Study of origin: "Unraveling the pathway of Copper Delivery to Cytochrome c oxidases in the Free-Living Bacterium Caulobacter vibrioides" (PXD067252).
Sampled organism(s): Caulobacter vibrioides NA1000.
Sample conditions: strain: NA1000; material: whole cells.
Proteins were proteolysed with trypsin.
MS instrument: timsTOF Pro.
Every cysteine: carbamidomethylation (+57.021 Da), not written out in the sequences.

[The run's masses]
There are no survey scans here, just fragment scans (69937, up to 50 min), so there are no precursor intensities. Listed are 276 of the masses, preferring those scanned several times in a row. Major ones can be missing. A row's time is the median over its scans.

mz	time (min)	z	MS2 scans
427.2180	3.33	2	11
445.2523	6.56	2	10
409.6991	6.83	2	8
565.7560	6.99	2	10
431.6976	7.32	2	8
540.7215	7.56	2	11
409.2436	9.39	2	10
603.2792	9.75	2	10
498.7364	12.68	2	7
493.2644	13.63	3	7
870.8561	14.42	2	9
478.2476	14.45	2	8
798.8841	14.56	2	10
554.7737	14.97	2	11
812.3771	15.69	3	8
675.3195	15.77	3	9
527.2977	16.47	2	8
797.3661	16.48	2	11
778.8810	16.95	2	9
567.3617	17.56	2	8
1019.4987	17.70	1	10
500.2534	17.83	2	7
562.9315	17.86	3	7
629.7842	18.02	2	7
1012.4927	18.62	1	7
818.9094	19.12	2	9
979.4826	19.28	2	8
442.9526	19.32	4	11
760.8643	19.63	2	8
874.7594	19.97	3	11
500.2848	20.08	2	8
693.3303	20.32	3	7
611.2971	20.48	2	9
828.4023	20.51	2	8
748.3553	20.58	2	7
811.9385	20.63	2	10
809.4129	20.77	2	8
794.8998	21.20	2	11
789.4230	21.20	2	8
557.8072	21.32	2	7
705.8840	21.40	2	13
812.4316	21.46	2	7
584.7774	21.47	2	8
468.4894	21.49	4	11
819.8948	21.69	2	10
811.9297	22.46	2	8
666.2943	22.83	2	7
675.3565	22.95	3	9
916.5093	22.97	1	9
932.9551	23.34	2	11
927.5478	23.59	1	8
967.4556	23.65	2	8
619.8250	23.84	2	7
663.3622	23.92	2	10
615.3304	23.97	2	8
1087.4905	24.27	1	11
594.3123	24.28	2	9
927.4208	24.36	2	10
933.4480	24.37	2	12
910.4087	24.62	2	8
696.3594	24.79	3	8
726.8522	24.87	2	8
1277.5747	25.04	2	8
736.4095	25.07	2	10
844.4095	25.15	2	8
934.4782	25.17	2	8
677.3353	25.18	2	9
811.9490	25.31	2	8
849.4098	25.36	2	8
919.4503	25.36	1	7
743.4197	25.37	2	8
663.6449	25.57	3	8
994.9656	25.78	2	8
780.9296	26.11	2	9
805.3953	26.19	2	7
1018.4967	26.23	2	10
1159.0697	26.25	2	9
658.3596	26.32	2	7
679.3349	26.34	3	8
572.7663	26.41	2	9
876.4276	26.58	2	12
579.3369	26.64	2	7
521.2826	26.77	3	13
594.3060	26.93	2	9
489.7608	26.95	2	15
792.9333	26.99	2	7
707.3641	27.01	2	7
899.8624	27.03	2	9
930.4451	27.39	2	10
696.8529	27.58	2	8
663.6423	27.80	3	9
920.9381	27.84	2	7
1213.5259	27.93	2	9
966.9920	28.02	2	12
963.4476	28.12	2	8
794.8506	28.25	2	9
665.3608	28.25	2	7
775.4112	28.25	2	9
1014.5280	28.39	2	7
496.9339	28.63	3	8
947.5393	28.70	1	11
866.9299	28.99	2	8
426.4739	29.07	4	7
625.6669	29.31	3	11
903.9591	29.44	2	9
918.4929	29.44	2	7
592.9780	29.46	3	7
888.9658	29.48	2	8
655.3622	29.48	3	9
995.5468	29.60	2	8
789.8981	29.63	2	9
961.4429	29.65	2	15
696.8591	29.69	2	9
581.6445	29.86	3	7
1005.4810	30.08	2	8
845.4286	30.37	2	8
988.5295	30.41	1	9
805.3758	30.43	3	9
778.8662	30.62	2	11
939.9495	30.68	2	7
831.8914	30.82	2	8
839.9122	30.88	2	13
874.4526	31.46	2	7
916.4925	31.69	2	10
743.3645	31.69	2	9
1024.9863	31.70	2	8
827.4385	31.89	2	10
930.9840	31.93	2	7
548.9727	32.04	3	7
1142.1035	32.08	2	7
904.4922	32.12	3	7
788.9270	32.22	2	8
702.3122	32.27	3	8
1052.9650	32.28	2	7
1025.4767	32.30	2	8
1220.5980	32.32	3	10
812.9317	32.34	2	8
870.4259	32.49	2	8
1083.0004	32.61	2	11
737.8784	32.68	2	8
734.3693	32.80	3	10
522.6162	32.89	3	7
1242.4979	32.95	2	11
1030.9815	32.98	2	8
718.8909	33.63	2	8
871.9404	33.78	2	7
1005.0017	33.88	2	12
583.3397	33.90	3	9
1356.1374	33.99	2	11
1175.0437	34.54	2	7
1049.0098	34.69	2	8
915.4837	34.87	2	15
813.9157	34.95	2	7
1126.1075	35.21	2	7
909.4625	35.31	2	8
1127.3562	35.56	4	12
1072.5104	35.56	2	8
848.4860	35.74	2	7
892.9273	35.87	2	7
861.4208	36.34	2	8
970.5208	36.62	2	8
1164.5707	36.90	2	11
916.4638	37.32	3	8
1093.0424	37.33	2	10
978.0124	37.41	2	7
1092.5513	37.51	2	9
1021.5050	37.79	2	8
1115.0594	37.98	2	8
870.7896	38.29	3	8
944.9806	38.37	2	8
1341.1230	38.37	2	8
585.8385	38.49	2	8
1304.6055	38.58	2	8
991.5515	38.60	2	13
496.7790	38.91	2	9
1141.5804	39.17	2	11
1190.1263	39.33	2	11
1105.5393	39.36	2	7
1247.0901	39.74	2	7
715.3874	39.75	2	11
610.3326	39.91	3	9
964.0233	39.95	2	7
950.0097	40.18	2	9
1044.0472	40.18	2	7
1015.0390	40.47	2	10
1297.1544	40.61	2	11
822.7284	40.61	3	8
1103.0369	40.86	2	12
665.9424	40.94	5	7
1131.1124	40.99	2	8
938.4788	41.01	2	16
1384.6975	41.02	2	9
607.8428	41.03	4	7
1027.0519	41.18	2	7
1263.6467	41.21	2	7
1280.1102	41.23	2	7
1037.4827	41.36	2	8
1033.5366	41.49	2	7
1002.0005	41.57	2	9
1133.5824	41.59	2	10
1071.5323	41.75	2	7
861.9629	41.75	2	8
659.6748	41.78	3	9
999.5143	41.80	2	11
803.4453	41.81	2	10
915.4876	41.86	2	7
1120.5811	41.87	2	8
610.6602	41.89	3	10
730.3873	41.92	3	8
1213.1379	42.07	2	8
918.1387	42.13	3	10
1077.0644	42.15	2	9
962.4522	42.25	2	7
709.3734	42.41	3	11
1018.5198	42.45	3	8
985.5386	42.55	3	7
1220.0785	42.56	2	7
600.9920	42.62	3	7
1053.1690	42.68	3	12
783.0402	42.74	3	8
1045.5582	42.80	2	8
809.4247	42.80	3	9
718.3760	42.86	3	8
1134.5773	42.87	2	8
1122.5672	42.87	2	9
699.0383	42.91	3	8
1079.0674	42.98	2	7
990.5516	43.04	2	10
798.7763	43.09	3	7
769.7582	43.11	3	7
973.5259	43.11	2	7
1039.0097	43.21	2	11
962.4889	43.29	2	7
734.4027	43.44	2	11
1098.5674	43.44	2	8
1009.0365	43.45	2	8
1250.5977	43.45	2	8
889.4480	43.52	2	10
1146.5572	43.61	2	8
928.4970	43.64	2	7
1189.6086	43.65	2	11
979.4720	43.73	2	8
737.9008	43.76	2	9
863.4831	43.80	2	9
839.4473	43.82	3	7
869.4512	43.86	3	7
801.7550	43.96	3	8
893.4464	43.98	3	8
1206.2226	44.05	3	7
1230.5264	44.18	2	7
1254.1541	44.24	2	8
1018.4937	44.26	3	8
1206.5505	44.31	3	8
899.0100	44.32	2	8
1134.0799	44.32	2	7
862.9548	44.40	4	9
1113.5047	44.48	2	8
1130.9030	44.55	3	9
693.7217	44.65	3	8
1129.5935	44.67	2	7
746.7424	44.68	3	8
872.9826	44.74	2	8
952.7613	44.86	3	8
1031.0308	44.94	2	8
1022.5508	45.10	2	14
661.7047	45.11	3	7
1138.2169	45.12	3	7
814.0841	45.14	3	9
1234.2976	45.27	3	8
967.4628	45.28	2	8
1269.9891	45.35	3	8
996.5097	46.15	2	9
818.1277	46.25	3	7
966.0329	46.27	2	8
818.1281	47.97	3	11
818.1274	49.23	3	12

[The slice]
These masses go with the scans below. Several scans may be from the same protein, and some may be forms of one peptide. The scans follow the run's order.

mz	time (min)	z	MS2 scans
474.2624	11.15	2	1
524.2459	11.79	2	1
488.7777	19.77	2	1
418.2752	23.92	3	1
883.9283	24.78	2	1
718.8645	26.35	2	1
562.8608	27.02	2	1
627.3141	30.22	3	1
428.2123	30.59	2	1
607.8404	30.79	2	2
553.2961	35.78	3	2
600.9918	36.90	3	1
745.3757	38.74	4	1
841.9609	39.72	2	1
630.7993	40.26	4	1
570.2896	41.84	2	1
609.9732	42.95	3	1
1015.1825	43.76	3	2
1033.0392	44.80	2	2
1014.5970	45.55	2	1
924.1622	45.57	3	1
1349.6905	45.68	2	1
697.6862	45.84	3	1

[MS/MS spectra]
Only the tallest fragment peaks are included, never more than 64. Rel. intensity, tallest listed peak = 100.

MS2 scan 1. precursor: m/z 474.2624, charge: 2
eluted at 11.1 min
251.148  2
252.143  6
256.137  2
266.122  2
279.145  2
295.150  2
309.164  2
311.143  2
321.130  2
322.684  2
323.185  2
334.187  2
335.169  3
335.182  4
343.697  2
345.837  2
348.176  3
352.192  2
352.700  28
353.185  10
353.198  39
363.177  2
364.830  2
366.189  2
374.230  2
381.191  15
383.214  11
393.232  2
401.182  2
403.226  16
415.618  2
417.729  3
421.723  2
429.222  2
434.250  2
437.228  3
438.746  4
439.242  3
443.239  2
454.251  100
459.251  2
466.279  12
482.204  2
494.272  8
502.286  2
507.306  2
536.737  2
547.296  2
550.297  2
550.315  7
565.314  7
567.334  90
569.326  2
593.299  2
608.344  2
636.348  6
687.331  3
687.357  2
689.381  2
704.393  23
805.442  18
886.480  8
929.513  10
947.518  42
First choice: AATHLAAHR
Estimated confidence: 0.99
Lower-ranked matches: none
Annotation:
383.214: y3
454.251: y4
567.334: y5
704.393: y6
352.700: y6^2+
805.442: y7
403.226: y7^2+
438.746: y8^2+
381.191: b4
494.272: b5
565.314: b6
636.348: b7
295.150: y2-17
366.189: y3-17
437.228: y4-17
550.315: y5-17
687.357: y6-17
363.177: b4-18
547.296: b6-18
466.279: a5
947.518: precursor
251.148: internal HL

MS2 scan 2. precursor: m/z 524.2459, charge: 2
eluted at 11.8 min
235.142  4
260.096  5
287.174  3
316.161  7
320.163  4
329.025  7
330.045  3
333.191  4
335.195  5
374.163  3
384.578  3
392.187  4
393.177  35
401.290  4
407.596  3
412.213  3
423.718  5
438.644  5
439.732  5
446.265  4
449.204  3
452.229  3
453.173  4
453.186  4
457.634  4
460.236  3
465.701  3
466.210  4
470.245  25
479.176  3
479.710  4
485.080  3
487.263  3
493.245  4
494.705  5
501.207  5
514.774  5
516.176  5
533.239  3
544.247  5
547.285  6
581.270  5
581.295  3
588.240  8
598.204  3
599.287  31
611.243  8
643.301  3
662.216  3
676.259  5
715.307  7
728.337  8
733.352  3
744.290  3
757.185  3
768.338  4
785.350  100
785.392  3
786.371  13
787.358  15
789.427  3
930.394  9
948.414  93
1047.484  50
First choice: VYGEEHASR
Estimated confidence: 0.99
Lower-ranked matches: none
Annotation:
333.191: y3
470.245: y4
599.287: y5
728.337: y6
785.350: y7
393.177: y7^2+
948.414: y8
320.163: b3
449.204: b4
715.307: b6
316.161: y3-17
452.229: y4-18
581.270: y5-18
930.394: y8-18
465.701: y8-18^2+
768.338: b7-18
235.142: a2
1047.484: precursor
453.173: internal GEEH
479.176: internal YGEE

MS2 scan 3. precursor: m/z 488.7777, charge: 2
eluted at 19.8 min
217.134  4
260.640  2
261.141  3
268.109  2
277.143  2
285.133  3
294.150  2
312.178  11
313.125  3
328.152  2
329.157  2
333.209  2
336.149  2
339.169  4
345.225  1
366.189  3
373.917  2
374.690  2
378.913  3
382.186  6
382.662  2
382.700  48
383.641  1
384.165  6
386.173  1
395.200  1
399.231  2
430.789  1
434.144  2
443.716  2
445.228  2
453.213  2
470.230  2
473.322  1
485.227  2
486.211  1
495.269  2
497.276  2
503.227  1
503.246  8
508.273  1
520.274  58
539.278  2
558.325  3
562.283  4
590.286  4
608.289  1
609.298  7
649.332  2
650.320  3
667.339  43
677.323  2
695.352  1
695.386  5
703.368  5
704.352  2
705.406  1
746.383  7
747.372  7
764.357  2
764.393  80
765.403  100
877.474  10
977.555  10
First choice: VLPFHAHR
Estimated confidence: 0.99
Lower-ranked matches: none
Annotation:
312.178: y2
520.274: y4
260.640: y4^2+
667.339: y5
764.393: y6
382.700: y6^2+
877.474: y7
366.189: y3-17
503.246: y4-17
650.320: y5-17
747.372: y6-17
285.133: internal FH
382.186: internal PFH
495.269: internal LPFH
590.286: internal PFHAH

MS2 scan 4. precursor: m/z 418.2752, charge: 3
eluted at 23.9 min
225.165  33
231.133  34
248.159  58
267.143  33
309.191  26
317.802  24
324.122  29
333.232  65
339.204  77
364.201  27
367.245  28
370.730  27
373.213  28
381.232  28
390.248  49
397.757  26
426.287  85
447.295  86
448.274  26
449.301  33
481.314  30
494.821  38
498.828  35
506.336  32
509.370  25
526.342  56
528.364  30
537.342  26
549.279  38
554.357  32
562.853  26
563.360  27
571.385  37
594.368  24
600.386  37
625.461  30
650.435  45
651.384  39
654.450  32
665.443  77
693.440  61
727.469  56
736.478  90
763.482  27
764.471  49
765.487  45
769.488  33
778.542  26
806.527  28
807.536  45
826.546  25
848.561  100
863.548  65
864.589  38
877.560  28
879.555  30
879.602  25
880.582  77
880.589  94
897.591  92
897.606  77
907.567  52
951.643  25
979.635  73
First choice: KAGVAVRPILTK
Estimated confidence: 0.99
Lower-ranked matches: none
Annotation:
248.159: y2
571.385: y5
727.469: y6
826.546: y7
897.591: y8
449.301: y8^2+
498.828: y9^2+
562.853: y11^2+
526.342: b6
390.248: b8^2+
231.133: y2-17
554.357: y5-17
979.635: y9-17
339.204: b4-17
494.821: b10-17^2+
367.245: internal RPI

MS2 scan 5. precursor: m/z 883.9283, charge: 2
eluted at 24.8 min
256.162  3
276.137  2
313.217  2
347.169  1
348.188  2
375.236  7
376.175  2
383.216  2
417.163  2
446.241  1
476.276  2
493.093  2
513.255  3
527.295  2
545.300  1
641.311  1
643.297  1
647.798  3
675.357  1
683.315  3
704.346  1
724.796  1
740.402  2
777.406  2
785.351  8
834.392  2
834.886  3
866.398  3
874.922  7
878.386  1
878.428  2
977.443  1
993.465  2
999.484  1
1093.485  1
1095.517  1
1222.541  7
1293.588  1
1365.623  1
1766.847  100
First choice: VVGFAAETDHVEEHAR
Estimated confidence: 0.90
Lower-ranked matches: none
Annotation:
383.216: y3
641.311: y5
1093.485: y9
1222.541: y10
1293.588: y11
834.392: y15^2+
256.162: b3
545.300: b6
527.295: b6-18
874.922: precursor-18^2+
1766.847: precursor
834.886: y15^2+ isotope

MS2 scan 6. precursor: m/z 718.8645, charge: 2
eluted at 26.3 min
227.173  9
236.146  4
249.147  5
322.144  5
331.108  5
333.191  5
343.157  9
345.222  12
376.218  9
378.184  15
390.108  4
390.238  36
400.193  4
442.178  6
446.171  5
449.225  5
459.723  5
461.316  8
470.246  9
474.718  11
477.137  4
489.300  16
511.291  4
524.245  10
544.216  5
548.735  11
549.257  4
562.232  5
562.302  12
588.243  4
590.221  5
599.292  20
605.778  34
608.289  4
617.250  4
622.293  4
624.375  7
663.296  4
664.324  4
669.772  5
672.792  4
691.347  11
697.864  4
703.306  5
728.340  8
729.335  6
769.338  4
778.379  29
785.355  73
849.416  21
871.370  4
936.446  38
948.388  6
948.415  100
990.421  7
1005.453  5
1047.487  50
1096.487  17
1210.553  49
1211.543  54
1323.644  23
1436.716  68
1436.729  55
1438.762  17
Relative to scan 2, the neutral mass is about 389.24 Da heavier. Recurring here: scan 2's y3, y4, y5, y6, y7 and y8.
First choice: ILYVYGEEHASR
Estimated confidence: 0.99
Lower-ranked matches: none
Annotation:
333.191: y3
470.246: y4
599.292: y5
728.340: y6
785.355: y7
948.415: y8
474.718: y8^2+
1047.487: y9
524.245: y9^2+
1210.553: y10
605.778: y10^2+
1323.644: y11
227.173: b2
390.238: b3
489.300: b4
461.316: a4
1436.716: precursor
Looks chimeric with: GGLDCSASEIACAK, charge 2, m/z 719.82; its peaks: y3 378.184, y5 562.302, b6 590.221, y6 691.347, y7 778.379, y8 849.416, y9 936.446, b10 990.421

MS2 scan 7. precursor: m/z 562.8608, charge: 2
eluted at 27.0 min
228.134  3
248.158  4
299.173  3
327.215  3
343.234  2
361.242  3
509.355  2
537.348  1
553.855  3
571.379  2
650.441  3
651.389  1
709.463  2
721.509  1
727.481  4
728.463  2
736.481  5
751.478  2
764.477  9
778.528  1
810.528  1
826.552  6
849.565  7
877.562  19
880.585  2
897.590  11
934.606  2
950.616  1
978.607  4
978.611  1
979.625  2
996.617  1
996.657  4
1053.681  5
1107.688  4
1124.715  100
Against scan 4, the neutral mass is about 128.10 Da lighter. Recurring here: that scan's y2, y5, y6, y7 and y8.
First choice: AGVAVRPILTK
Estimated confidence: 0.99
Lower-ranked matches: none
Annotation:
248.158: y2
361.242: y3
571.379: y5
727.481: y6
826.552: y7
897.590: y8
996.657: y9
1053.681: y10
228.134: b3
299.173: b4
651.389: b7
764.477: b8
877.562: b9
978.611: b10
343.234: y3-18
709.463: y6-18
979.625: y9-17
736.481: a8
849.565: a9
950.616: a10
553.855: precursor-18^2+
1124.715: precursor
327.215: internal AVR

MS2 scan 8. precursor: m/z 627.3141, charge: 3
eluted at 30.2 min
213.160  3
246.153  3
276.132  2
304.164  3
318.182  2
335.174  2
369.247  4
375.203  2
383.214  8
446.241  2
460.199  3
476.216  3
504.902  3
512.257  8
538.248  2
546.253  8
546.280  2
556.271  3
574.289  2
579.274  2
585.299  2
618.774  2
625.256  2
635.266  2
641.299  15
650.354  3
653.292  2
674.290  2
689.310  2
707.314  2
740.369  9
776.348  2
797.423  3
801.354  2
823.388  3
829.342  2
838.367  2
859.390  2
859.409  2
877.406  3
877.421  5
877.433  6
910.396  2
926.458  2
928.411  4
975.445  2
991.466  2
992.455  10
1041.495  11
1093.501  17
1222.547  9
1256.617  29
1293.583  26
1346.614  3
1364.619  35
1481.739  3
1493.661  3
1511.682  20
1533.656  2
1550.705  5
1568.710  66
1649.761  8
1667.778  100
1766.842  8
Against scan 5, the neutral mass is about 113.08 Da heavier. Recurring here: scan 5's y3, y5, y9, y10 and y11. Moved by the same mass: scan 5's b3 to 369.247 (b4 here).
First choice: LVVGFAAETDHVEEHAR
Estimated confidence: 0.99
Lower-ranked matches: none
Annotation:
246.153: y2
383.214: y3
512.257: y4
641.299: y5
740.369: y6
877.433: y7
992.455: y8
1093.501: y9
1222.547: y10
1293.583: y11
1364.619: y12
1511.682: y13
1568.710: y14
1667.778: y15
1766.842: y16
213.160: b2
369.247: b4
859.409: y7-18
538.248: y9-18^2+
1346.614: y12-18
1550.705: y14-18
776.348: y14-17^2+
1649.761: y15-18
276.132: internal GFA
304.164: internal VGF
375.203: internal VGFA

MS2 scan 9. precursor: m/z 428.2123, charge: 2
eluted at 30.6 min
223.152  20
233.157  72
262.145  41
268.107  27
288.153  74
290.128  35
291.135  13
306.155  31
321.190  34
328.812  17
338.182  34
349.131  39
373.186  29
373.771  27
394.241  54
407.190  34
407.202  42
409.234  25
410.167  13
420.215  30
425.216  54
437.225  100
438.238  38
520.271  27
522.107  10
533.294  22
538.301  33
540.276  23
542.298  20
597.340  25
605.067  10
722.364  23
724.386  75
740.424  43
First choice: MWLHPAT
Estimated confidence: 0.98
Lower-ranked matches: none
Annotation:
288.153: y3
425.216: y4
538.301: y5
724.386: y6
407.202: y4-18
290.128: a2
306.155: internal HPA

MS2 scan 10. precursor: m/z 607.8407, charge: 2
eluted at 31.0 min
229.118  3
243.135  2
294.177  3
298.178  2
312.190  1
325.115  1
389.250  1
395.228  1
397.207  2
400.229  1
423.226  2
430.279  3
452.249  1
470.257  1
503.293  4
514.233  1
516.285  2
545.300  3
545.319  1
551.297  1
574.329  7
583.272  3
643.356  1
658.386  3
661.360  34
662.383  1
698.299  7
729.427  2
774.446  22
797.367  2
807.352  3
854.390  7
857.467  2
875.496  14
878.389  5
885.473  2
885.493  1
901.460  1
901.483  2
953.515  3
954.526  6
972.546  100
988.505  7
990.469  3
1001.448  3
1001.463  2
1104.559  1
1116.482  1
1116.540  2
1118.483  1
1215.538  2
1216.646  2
First choice: LEPTISANTLR
Estimated confidence: 0.99
Lower-ranked matches: none
Annotation:
389.250: y3
503.293: y4
574.329: y5
661.360: y6
774.446: y7
875.496: y8
972.546: y9
551.297: y10^2+
243.135: b2
643.356: y6-18
954.526: y9-18
423.226: b4-18
312.190: a3
470.257: internal PTISA

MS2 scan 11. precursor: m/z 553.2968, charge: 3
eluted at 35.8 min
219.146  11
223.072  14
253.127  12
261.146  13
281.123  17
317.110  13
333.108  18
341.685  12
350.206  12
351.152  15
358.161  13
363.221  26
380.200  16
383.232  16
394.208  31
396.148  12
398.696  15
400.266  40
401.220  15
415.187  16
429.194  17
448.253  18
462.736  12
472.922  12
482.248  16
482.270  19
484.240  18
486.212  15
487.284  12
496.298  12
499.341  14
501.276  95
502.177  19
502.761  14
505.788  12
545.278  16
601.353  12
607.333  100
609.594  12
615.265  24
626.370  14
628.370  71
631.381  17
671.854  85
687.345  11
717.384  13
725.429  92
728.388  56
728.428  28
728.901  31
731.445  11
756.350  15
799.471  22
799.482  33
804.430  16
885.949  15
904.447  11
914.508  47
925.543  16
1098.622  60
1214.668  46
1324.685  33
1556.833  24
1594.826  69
First choice: TTIEDALDAVKPTQR
Estimated confidence: 0.99
Lower-ranked matches: none
Annotation:
501.276: y4
799.482: y7
914.508: y8
1098.622: y10
607.333: y11^2+
671.854: y12^2+
728.388: y13^2+
1556.833: y14
505.788: y9-17^2+
1324.685: y12-18
358.161: internal IED

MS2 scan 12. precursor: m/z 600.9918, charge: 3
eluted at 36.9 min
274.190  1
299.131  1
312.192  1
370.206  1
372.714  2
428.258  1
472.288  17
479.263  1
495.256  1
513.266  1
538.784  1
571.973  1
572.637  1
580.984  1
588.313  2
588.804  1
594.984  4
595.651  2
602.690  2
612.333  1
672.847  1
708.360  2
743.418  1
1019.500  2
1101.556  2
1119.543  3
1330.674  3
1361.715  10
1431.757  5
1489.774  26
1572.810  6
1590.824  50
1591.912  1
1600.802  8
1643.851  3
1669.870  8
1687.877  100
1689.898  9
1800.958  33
First choice: LPTGASVVAFDRDPTVR
Estimated confidence: 0.99
Lower-ranked matches: none
Annotation:
274.190: y2
472.288: y4
743.418: y6
588.313: y10^2+
1361.715: y12
1489.774: y14
1590.824: y15
1687.877: y16
312.192: b3
672.847: y12-17^2+
1572.810: y15-18
1669.870: y16-18
594.984: precursor-18^3+
1800.958: precursor
513.266: internal PTGASV

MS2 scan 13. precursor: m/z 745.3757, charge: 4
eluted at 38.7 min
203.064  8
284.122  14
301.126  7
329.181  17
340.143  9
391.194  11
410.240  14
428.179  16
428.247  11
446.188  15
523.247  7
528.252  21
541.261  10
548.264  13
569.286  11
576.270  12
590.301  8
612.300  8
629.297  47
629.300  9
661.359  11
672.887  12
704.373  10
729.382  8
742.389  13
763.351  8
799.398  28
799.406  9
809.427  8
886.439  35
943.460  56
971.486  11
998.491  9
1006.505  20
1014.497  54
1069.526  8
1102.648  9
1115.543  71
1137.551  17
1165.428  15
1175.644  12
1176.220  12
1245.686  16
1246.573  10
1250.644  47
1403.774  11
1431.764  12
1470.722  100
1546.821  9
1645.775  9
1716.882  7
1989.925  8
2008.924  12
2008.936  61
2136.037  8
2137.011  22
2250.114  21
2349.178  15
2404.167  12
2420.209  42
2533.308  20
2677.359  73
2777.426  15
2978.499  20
First choice: DSVGSLAVIKPHEVNWMTAGSGITHSER
Estimated confidence: 0.99
Lower-ranked matches: none
Annotation:
391.194: y3
528.252: y4
629.300: y5
742.389: y6
799.406: y7
886.439: y8
943.460: y9
1014.497: y10
1115.543: y11
1246.573: y12
1645.775: y15
2008.924: y18
2137.011: y19
2250.114: y20
2349.178: y21
2420.209: y22
2533.308: y23
2677.359: y25
203.064: b2
446.188: b5
729.382: b8
1546.821: b15
284.122: b3-18
428.179: b5-18
541.261: b6-18
612.300: b7-18
329.181: internal GSLA
763.351: internal PHEVNW

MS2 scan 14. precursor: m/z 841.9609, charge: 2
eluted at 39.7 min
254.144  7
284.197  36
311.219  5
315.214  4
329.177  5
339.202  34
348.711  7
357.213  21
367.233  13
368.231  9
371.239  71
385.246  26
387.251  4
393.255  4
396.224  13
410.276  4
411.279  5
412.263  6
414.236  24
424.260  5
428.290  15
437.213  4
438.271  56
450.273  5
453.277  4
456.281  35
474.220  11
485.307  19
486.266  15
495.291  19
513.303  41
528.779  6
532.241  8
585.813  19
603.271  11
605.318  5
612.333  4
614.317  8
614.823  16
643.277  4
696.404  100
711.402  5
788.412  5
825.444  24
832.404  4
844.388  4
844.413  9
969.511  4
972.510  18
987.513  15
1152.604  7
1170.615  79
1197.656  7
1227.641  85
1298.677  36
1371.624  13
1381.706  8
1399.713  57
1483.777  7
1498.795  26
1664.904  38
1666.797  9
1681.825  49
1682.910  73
First choice: ALVTAGPTFEPIDPVR
Estimated confidence: 0.99
Lower-ranked matches: none
Annotation:
371.239: y3
486.266: y4
696.404: y6
825.444: y7
972.510: y8
1170.615: y10
585.813: y10^2+
1227.641: y11
614.317: y11^2+
1298.677: y12
1399.713: y13
1498.795: y14
284.197: b3
385.246: b4
456.281: b5
513.303: b6
711.402: b8
987.513: b10
1197.656: b12
528.779: y9-17^2+
1152.604: y10-18
605.318: y11-18^2+
1381.706: y13-18
367.233: b4-18
438.271: b5-18
495.291: b6-18
969.511: b10-18
428.290: a5
485.307: a6
1682.910: precursor

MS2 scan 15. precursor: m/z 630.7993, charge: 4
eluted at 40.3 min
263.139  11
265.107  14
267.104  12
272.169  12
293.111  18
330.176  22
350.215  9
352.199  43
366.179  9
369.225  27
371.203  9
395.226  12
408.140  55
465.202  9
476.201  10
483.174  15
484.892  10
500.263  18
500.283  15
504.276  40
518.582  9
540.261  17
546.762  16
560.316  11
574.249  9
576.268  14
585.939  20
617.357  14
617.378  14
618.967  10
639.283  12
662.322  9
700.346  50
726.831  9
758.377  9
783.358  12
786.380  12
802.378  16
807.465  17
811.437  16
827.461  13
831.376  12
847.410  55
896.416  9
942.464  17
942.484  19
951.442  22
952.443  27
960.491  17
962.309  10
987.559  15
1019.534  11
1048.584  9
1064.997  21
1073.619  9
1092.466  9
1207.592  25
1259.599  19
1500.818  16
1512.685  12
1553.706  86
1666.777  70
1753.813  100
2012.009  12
First choice: VYEDLFSLTDEHEMGHIELSR
Estimated confidence: 0.99
Lower-ranked matches: none
Annotation:
504.276: y4
617.357: y5
811.437: y7
942.484: y8
726.831: y12^2+
484.892: y12^3+
1553.706: y13
518.582: y13^3+
1666.777: y14
1753.813: y15
1064.997: y18^2+
263.139: b2
408.140: internal YED
Looks chimeric with: EGLLFEAMPPR, charge 2, m/z 630.32; its peaks: y2 272.169, y3 369.225, y4 500.263, y6 700.346, y7 847.410, y8 960.491

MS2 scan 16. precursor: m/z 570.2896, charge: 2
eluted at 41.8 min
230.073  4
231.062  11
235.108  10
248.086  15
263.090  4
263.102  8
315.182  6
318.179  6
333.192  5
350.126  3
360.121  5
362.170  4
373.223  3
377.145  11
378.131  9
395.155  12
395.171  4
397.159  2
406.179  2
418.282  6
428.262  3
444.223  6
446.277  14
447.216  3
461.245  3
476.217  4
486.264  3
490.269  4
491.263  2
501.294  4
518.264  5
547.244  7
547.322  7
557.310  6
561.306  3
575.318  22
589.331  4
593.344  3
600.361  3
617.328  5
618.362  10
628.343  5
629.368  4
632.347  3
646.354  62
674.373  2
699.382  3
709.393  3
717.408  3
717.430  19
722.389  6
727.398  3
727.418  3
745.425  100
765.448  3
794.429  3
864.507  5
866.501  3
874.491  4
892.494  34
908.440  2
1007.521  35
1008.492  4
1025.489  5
First choice: KGFLEAVFDN
Estimated confidence: 0.99
Lower-ranked matches: none
Annotation:
248.086: y2
395.155: y3
333.192: b3
446.277: b4
575.318: b5
646.354: b6
745.425: b7
892.494: b8
1007.521: b9
230.073: y2-18
231.062: y2-17
377.145: y3-18
378.131: y3-17
476.217: y4-18
547.244: y5-18
315.182: b3-18
428.262: b4-18
557.310: b5-18
628.343: b6-18
727.418: b7-18
874.491: b8-18
418.282: a4
547.322: a5
618.362: a6
717.430: a7
235.108: internal FD-28
263.102: internal FD
318.179: internal GFL
362.170: internal VFD

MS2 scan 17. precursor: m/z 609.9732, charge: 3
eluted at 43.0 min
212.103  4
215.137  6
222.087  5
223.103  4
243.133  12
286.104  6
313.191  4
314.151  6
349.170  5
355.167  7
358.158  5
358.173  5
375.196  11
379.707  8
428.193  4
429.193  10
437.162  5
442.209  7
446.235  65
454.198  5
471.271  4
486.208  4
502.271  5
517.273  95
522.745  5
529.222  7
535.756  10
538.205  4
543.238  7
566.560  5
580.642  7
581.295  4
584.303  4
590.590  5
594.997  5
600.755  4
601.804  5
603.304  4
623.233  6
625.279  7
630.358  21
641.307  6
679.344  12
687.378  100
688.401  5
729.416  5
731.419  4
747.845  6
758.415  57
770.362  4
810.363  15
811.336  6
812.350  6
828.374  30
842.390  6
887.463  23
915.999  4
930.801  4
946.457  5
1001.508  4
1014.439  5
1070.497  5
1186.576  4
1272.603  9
First choice: AVNDELGELEAGLAAAER
Estimated confidence: 0.99
Lower-ranked matches: none
Annotation:
375.196: y3
446.235: y4
517.273: y5
630.358: y6
687.378: y7
758.415: y8
379.707: y8^2+
887.463: y9
529.222: b5
828.374: b8
1070.497: b10
358.173: y3-17
625.279: b6-17
810.363: b8-18
811.336: b8-17
215.137: internal EL-28
243.133: internal EL
358.158: internal DEL

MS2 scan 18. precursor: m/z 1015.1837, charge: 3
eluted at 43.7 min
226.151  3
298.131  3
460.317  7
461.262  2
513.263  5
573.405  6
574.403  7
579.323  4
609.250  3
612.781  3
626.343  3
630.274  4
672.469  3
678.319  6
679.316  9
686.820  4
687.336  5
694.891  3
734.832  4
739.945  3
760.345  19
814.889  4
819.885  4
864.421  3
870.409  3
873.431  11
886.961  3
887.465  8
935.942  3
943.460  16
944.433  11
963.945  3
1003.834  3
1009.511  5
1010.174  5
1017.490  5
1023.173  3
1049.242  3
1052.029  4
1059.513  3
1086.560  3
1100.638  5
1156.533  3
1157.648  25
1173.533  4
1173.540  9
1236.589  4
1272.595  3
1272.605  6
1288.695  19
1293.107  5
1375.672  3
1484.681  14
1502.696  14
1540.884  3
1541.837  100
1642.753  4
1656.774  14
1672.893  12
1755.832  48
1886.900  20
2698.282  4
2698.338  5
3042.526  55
First choice: KGCDWIIANDVTEPGVMGGGENAVLLVTK
Estimated confidence: 0.99
Lower-ranked matches: none
Annotation:
460.317: y4
573.405: y5
672.469: y6
1100.638: y11
1157.648: y12
579.323: y12^2+
1288.695: y13
1541.837: y16
2698.338: y26
760.345: b6
873.431: b7
1173.533: b10
1272.605: b11
687.336: b12^2+
1502.696: b13
1656.774: b15
1755.832: b16
1886.900: b17
678.319: b12-18^2+
1484.681: b13-18
819.885: b15-18^2+
963.945: b18-17^2+
1009.511: precursor-17^3+

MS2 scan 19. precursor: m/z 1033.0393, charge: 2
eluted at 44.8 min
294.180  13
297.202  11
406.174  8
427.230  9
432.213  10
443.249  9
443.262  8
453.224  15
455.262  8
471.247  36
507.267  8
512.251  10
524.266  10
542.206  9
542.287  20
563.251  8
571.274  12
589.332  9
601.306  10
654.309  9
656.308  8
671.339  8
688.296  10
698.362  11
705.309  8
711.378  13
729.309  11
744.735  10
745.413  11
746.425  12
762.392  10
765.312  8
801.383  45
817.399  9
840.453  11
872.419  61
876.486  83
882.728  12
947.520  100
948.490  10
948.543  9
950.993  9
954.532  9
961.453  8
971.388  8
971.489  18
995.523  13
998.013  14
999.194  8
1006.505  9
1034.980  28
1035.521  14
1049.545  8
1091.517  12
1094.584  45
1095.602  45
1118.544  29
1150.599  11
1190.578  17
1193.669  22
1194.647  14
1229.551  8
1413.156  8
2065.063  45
First choice: ELVEAQMAVFAPGETVVFK
Estimated confidence: 0.98
Lower-ranked matches: none
Annotation:
294.180: y2
876.486: y8
947.520: y9
1094.584: y10
1193.669: y11
698.362: y13^2+
762.392: y14^2+
471.247: b4
542.287: b5
801.383: b7
872.419: b8
971.489: b9
1118.544: b10
524.266: b5-18
443.249: a4
2065.063: precursor

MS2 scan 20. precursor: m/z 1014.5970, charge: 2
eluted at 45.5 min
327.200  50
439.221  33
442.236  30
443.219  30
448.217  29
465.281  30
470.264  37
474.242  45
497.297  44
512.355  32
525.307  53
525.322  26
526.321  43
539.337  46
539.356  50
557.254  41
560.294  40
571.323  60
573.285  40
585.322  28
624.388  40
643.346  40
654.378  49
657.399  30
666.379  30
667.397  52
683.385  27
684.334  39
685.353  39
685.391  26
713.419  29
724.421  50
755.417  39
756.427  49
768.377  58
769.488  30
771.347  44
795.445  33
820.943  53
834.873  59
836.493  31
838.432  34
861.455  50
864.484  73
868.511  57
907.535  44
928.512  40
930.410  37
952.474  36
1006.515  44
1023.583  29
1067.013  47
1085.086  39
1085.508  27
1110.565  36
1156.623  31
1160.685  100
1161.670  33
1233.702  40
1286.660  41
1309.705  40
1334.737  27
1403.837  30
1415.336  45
First choice: LGAEVTLIAGPVALPTPPGVR
Estimated confidence: 0.90
Lower-ranked matches: none
Annotation:
525.307: y5
836.493: y8
907.535: y9
1160.685: y12
470.264: b5
868.511: b9
666.379: b7-18

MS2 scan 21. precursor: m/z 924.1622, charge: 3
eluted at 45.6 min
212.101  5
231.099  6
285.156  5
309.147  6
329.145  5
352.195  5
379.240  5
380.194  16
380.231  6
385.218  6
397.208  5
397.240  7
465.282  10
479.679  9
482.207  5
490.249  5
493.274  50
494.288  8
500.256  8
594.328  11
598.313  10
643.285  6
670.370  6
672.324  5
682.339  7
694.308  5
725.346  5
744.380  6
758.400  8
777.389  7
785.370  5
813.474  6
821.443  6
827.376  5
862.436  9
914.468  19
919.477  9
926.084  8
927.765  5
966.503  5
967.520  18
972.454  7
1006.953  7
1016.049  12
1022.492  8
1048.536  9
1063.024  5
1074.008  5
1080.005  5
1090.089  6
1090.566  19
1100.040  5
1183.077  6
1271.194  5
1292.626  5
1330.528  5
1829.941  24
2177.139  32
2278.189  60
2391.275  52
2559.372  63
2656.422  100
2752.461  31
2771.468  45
First choice: GGPPALTFVENPDILATLSASGPHRPR
Estimated confidence: 0.60
Lower-ranked matches: another sequence or form, probability 0.40
Annotation:
2177.139: y20
2278.189: y21
2391.275: y22
2559.372: y24
2656.422: y25
212.101: b3
380.194: b5
493.274: b6
594.328: b7
1271.194: y24-18^2+
352.195: a5
465.282: a6

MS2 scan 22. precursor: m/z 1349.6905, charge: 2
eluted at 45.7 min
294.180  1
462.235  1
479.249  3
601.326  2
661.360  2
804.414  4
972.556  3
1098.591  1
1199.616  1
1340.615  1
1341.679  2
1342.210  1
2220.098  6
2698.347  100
First choice: TYTLPDLPYAYDALEPTISANTLR
Estimated confidence: 0.60
Lower-ranked matches: another sequence or form, probability 0.40
Annotation:
661.360: y6
972.556: y9
2220.098: y20
479.249: b4
804.414: b7
2698.347: precursor

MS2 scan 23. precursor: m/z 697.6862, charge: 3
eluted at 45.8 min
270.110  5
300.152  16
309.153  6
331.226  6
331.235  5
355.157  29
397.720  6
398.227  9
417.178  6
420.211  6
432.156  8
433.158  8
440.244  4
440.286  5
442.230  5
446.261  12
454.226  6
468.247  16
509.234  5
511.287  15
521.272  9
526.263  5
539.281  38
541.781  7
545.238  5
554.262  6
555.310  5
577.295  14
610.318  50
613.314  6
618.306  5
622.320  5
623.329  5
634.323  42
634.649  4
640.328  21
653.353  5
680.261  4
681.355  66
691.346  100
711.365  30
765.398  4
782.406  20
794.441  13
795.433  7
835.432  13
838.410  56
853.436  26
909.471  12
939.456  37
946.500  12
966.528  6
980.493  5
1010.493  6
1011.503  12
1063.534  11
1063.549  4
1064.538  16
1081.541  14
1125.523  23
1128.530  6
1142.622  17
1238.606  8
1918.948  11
First choice: TAPGAELAAAIDATFGGMDALK
Estimated confidence: 0.99
Lower-ranked matches: none
Annotation:
331.235: y3
446.261: y4
577.295: y5
634.323: y6
691.346: y7
838.410: y8
939.456: y9
1010.493: y10
1125.523: y11
1238.606: y12
1918.948: y20
640.328: b7
711.365: b8
782.406: b9
853.436: b10
966.528: b11
1081.541: b12
554.262: y11-18^2+
309.153: b4-18
509.234: b6-18
622.320: b7-18
835.432: b10-18
1063.534: b12-18
300.152: internal AID
468.247: internal PGAEL
539.281: internal PGAELA

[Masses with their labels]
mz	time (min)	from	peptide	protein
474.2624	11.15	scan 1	AATHLAAHR	CCNA_00142
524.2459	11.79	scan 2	VYGEEHASR	rsmH
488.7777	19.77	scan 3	VLPFHAHR	CC_3178
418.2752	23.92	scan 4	KAGVAVRPILTK	coaBC
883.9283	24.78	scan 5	VVGFAAETDHVEEHAR	coaBC
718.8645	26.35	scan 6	ILYVYGEEHASR	rsmH
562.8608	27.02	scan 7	AGVAVRPILTK	coaBC
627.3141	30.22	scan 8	LVVGFAAETDHVEEHAR	coaBC
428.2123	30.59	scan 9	MWLHPAT	coaBC
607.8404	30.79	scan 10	LEPTISANTLR	Superoxide dismutase (A0A0H3CDZ7)
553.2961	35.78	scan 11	TTIEDALDAVKPTQR	CCNA_00142
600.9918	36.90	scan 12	LPTGASVVAFDRDPTVR	rsmH
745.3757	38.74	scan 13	DSVGSLAVIKPHEVNWMTAGSGITHSER	CC_3178
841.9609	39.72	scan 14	ALVTAGPTFEPIDPVR	coaBC
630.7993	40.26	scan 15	VYEDLFSLTDEHEMGHIELSR	coaBC
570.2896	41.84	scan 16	KGFLEAVFDN	Superoxide dismutase (A0A0H3CDZ7)
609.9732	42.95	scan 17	AVNDELGELEAGLAAAER	rsmH
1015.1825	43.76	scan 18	KGCDWIIANDVTEPGVMGGGENAVLLVTK	coaBC
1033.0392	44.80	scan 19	ELVEAQMAVFAPGETVVFK	CC_3178
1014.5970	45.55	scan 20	LGAEVTLIAGPVALPTPPGVR	coaBC
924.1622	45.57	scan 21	GGPPALTFVENPDILATLSASGPHRPR (uncertain)	coaBC, if the peptide is right
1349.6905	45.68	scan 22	TYTLPDLPYAYDALEPTISANTLR (uncertain)	Superoxide dismutase (A0A0H3CDZ7), if the peptide is right
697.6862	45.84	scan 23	TAPGAELAAAIDATFGGMDALK	Superoxide dismutase (A0A0H3CDZ7)

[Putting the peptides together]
- Scans 1 and 11: 2 peptides of UPF0102 protein CCNA_00142 (CCNA_00142, B8GXN3). These scans cover residues 66-80 and 86-94 of its 125 residues.
- Scans 2, 6, 12 and 17: 4 peptides of Ribosomal RNA small subunit methyltransferase H (rsmH, B8H0A2). These scans cover residues 41-57, 142-153 and 203-220 of its 311 residues.
- Scans 3, 13 and 19: 3 peptides of Pirin-like protein CC_3178 (CC_3178, P58114). These scans cover residues 21-28, 77-104 and 211-229 of its 288 residues.
- Scans 4, 5, 7, 8, 9, 14, 15, 18 and 20: 9 peptides of Coenzyme A biosynthesis bifunctional protein CoaBC (coaBC, A0A0H3CEG5). These scans cover residues 28-39, 58-78, 126-132, 191-206, 227-247, 321-337 and 343-371 of its 398 residues. Scan 21 may belong here too.
- Scans 10, 16 and 23: 3 peptides of Superoxide dismutase (CCNA_03672, A0A0H3CDZ7). These scans cover residues 15-25, 85-106 and 170-179 of its 206 residues. Scan 22 may belong here too.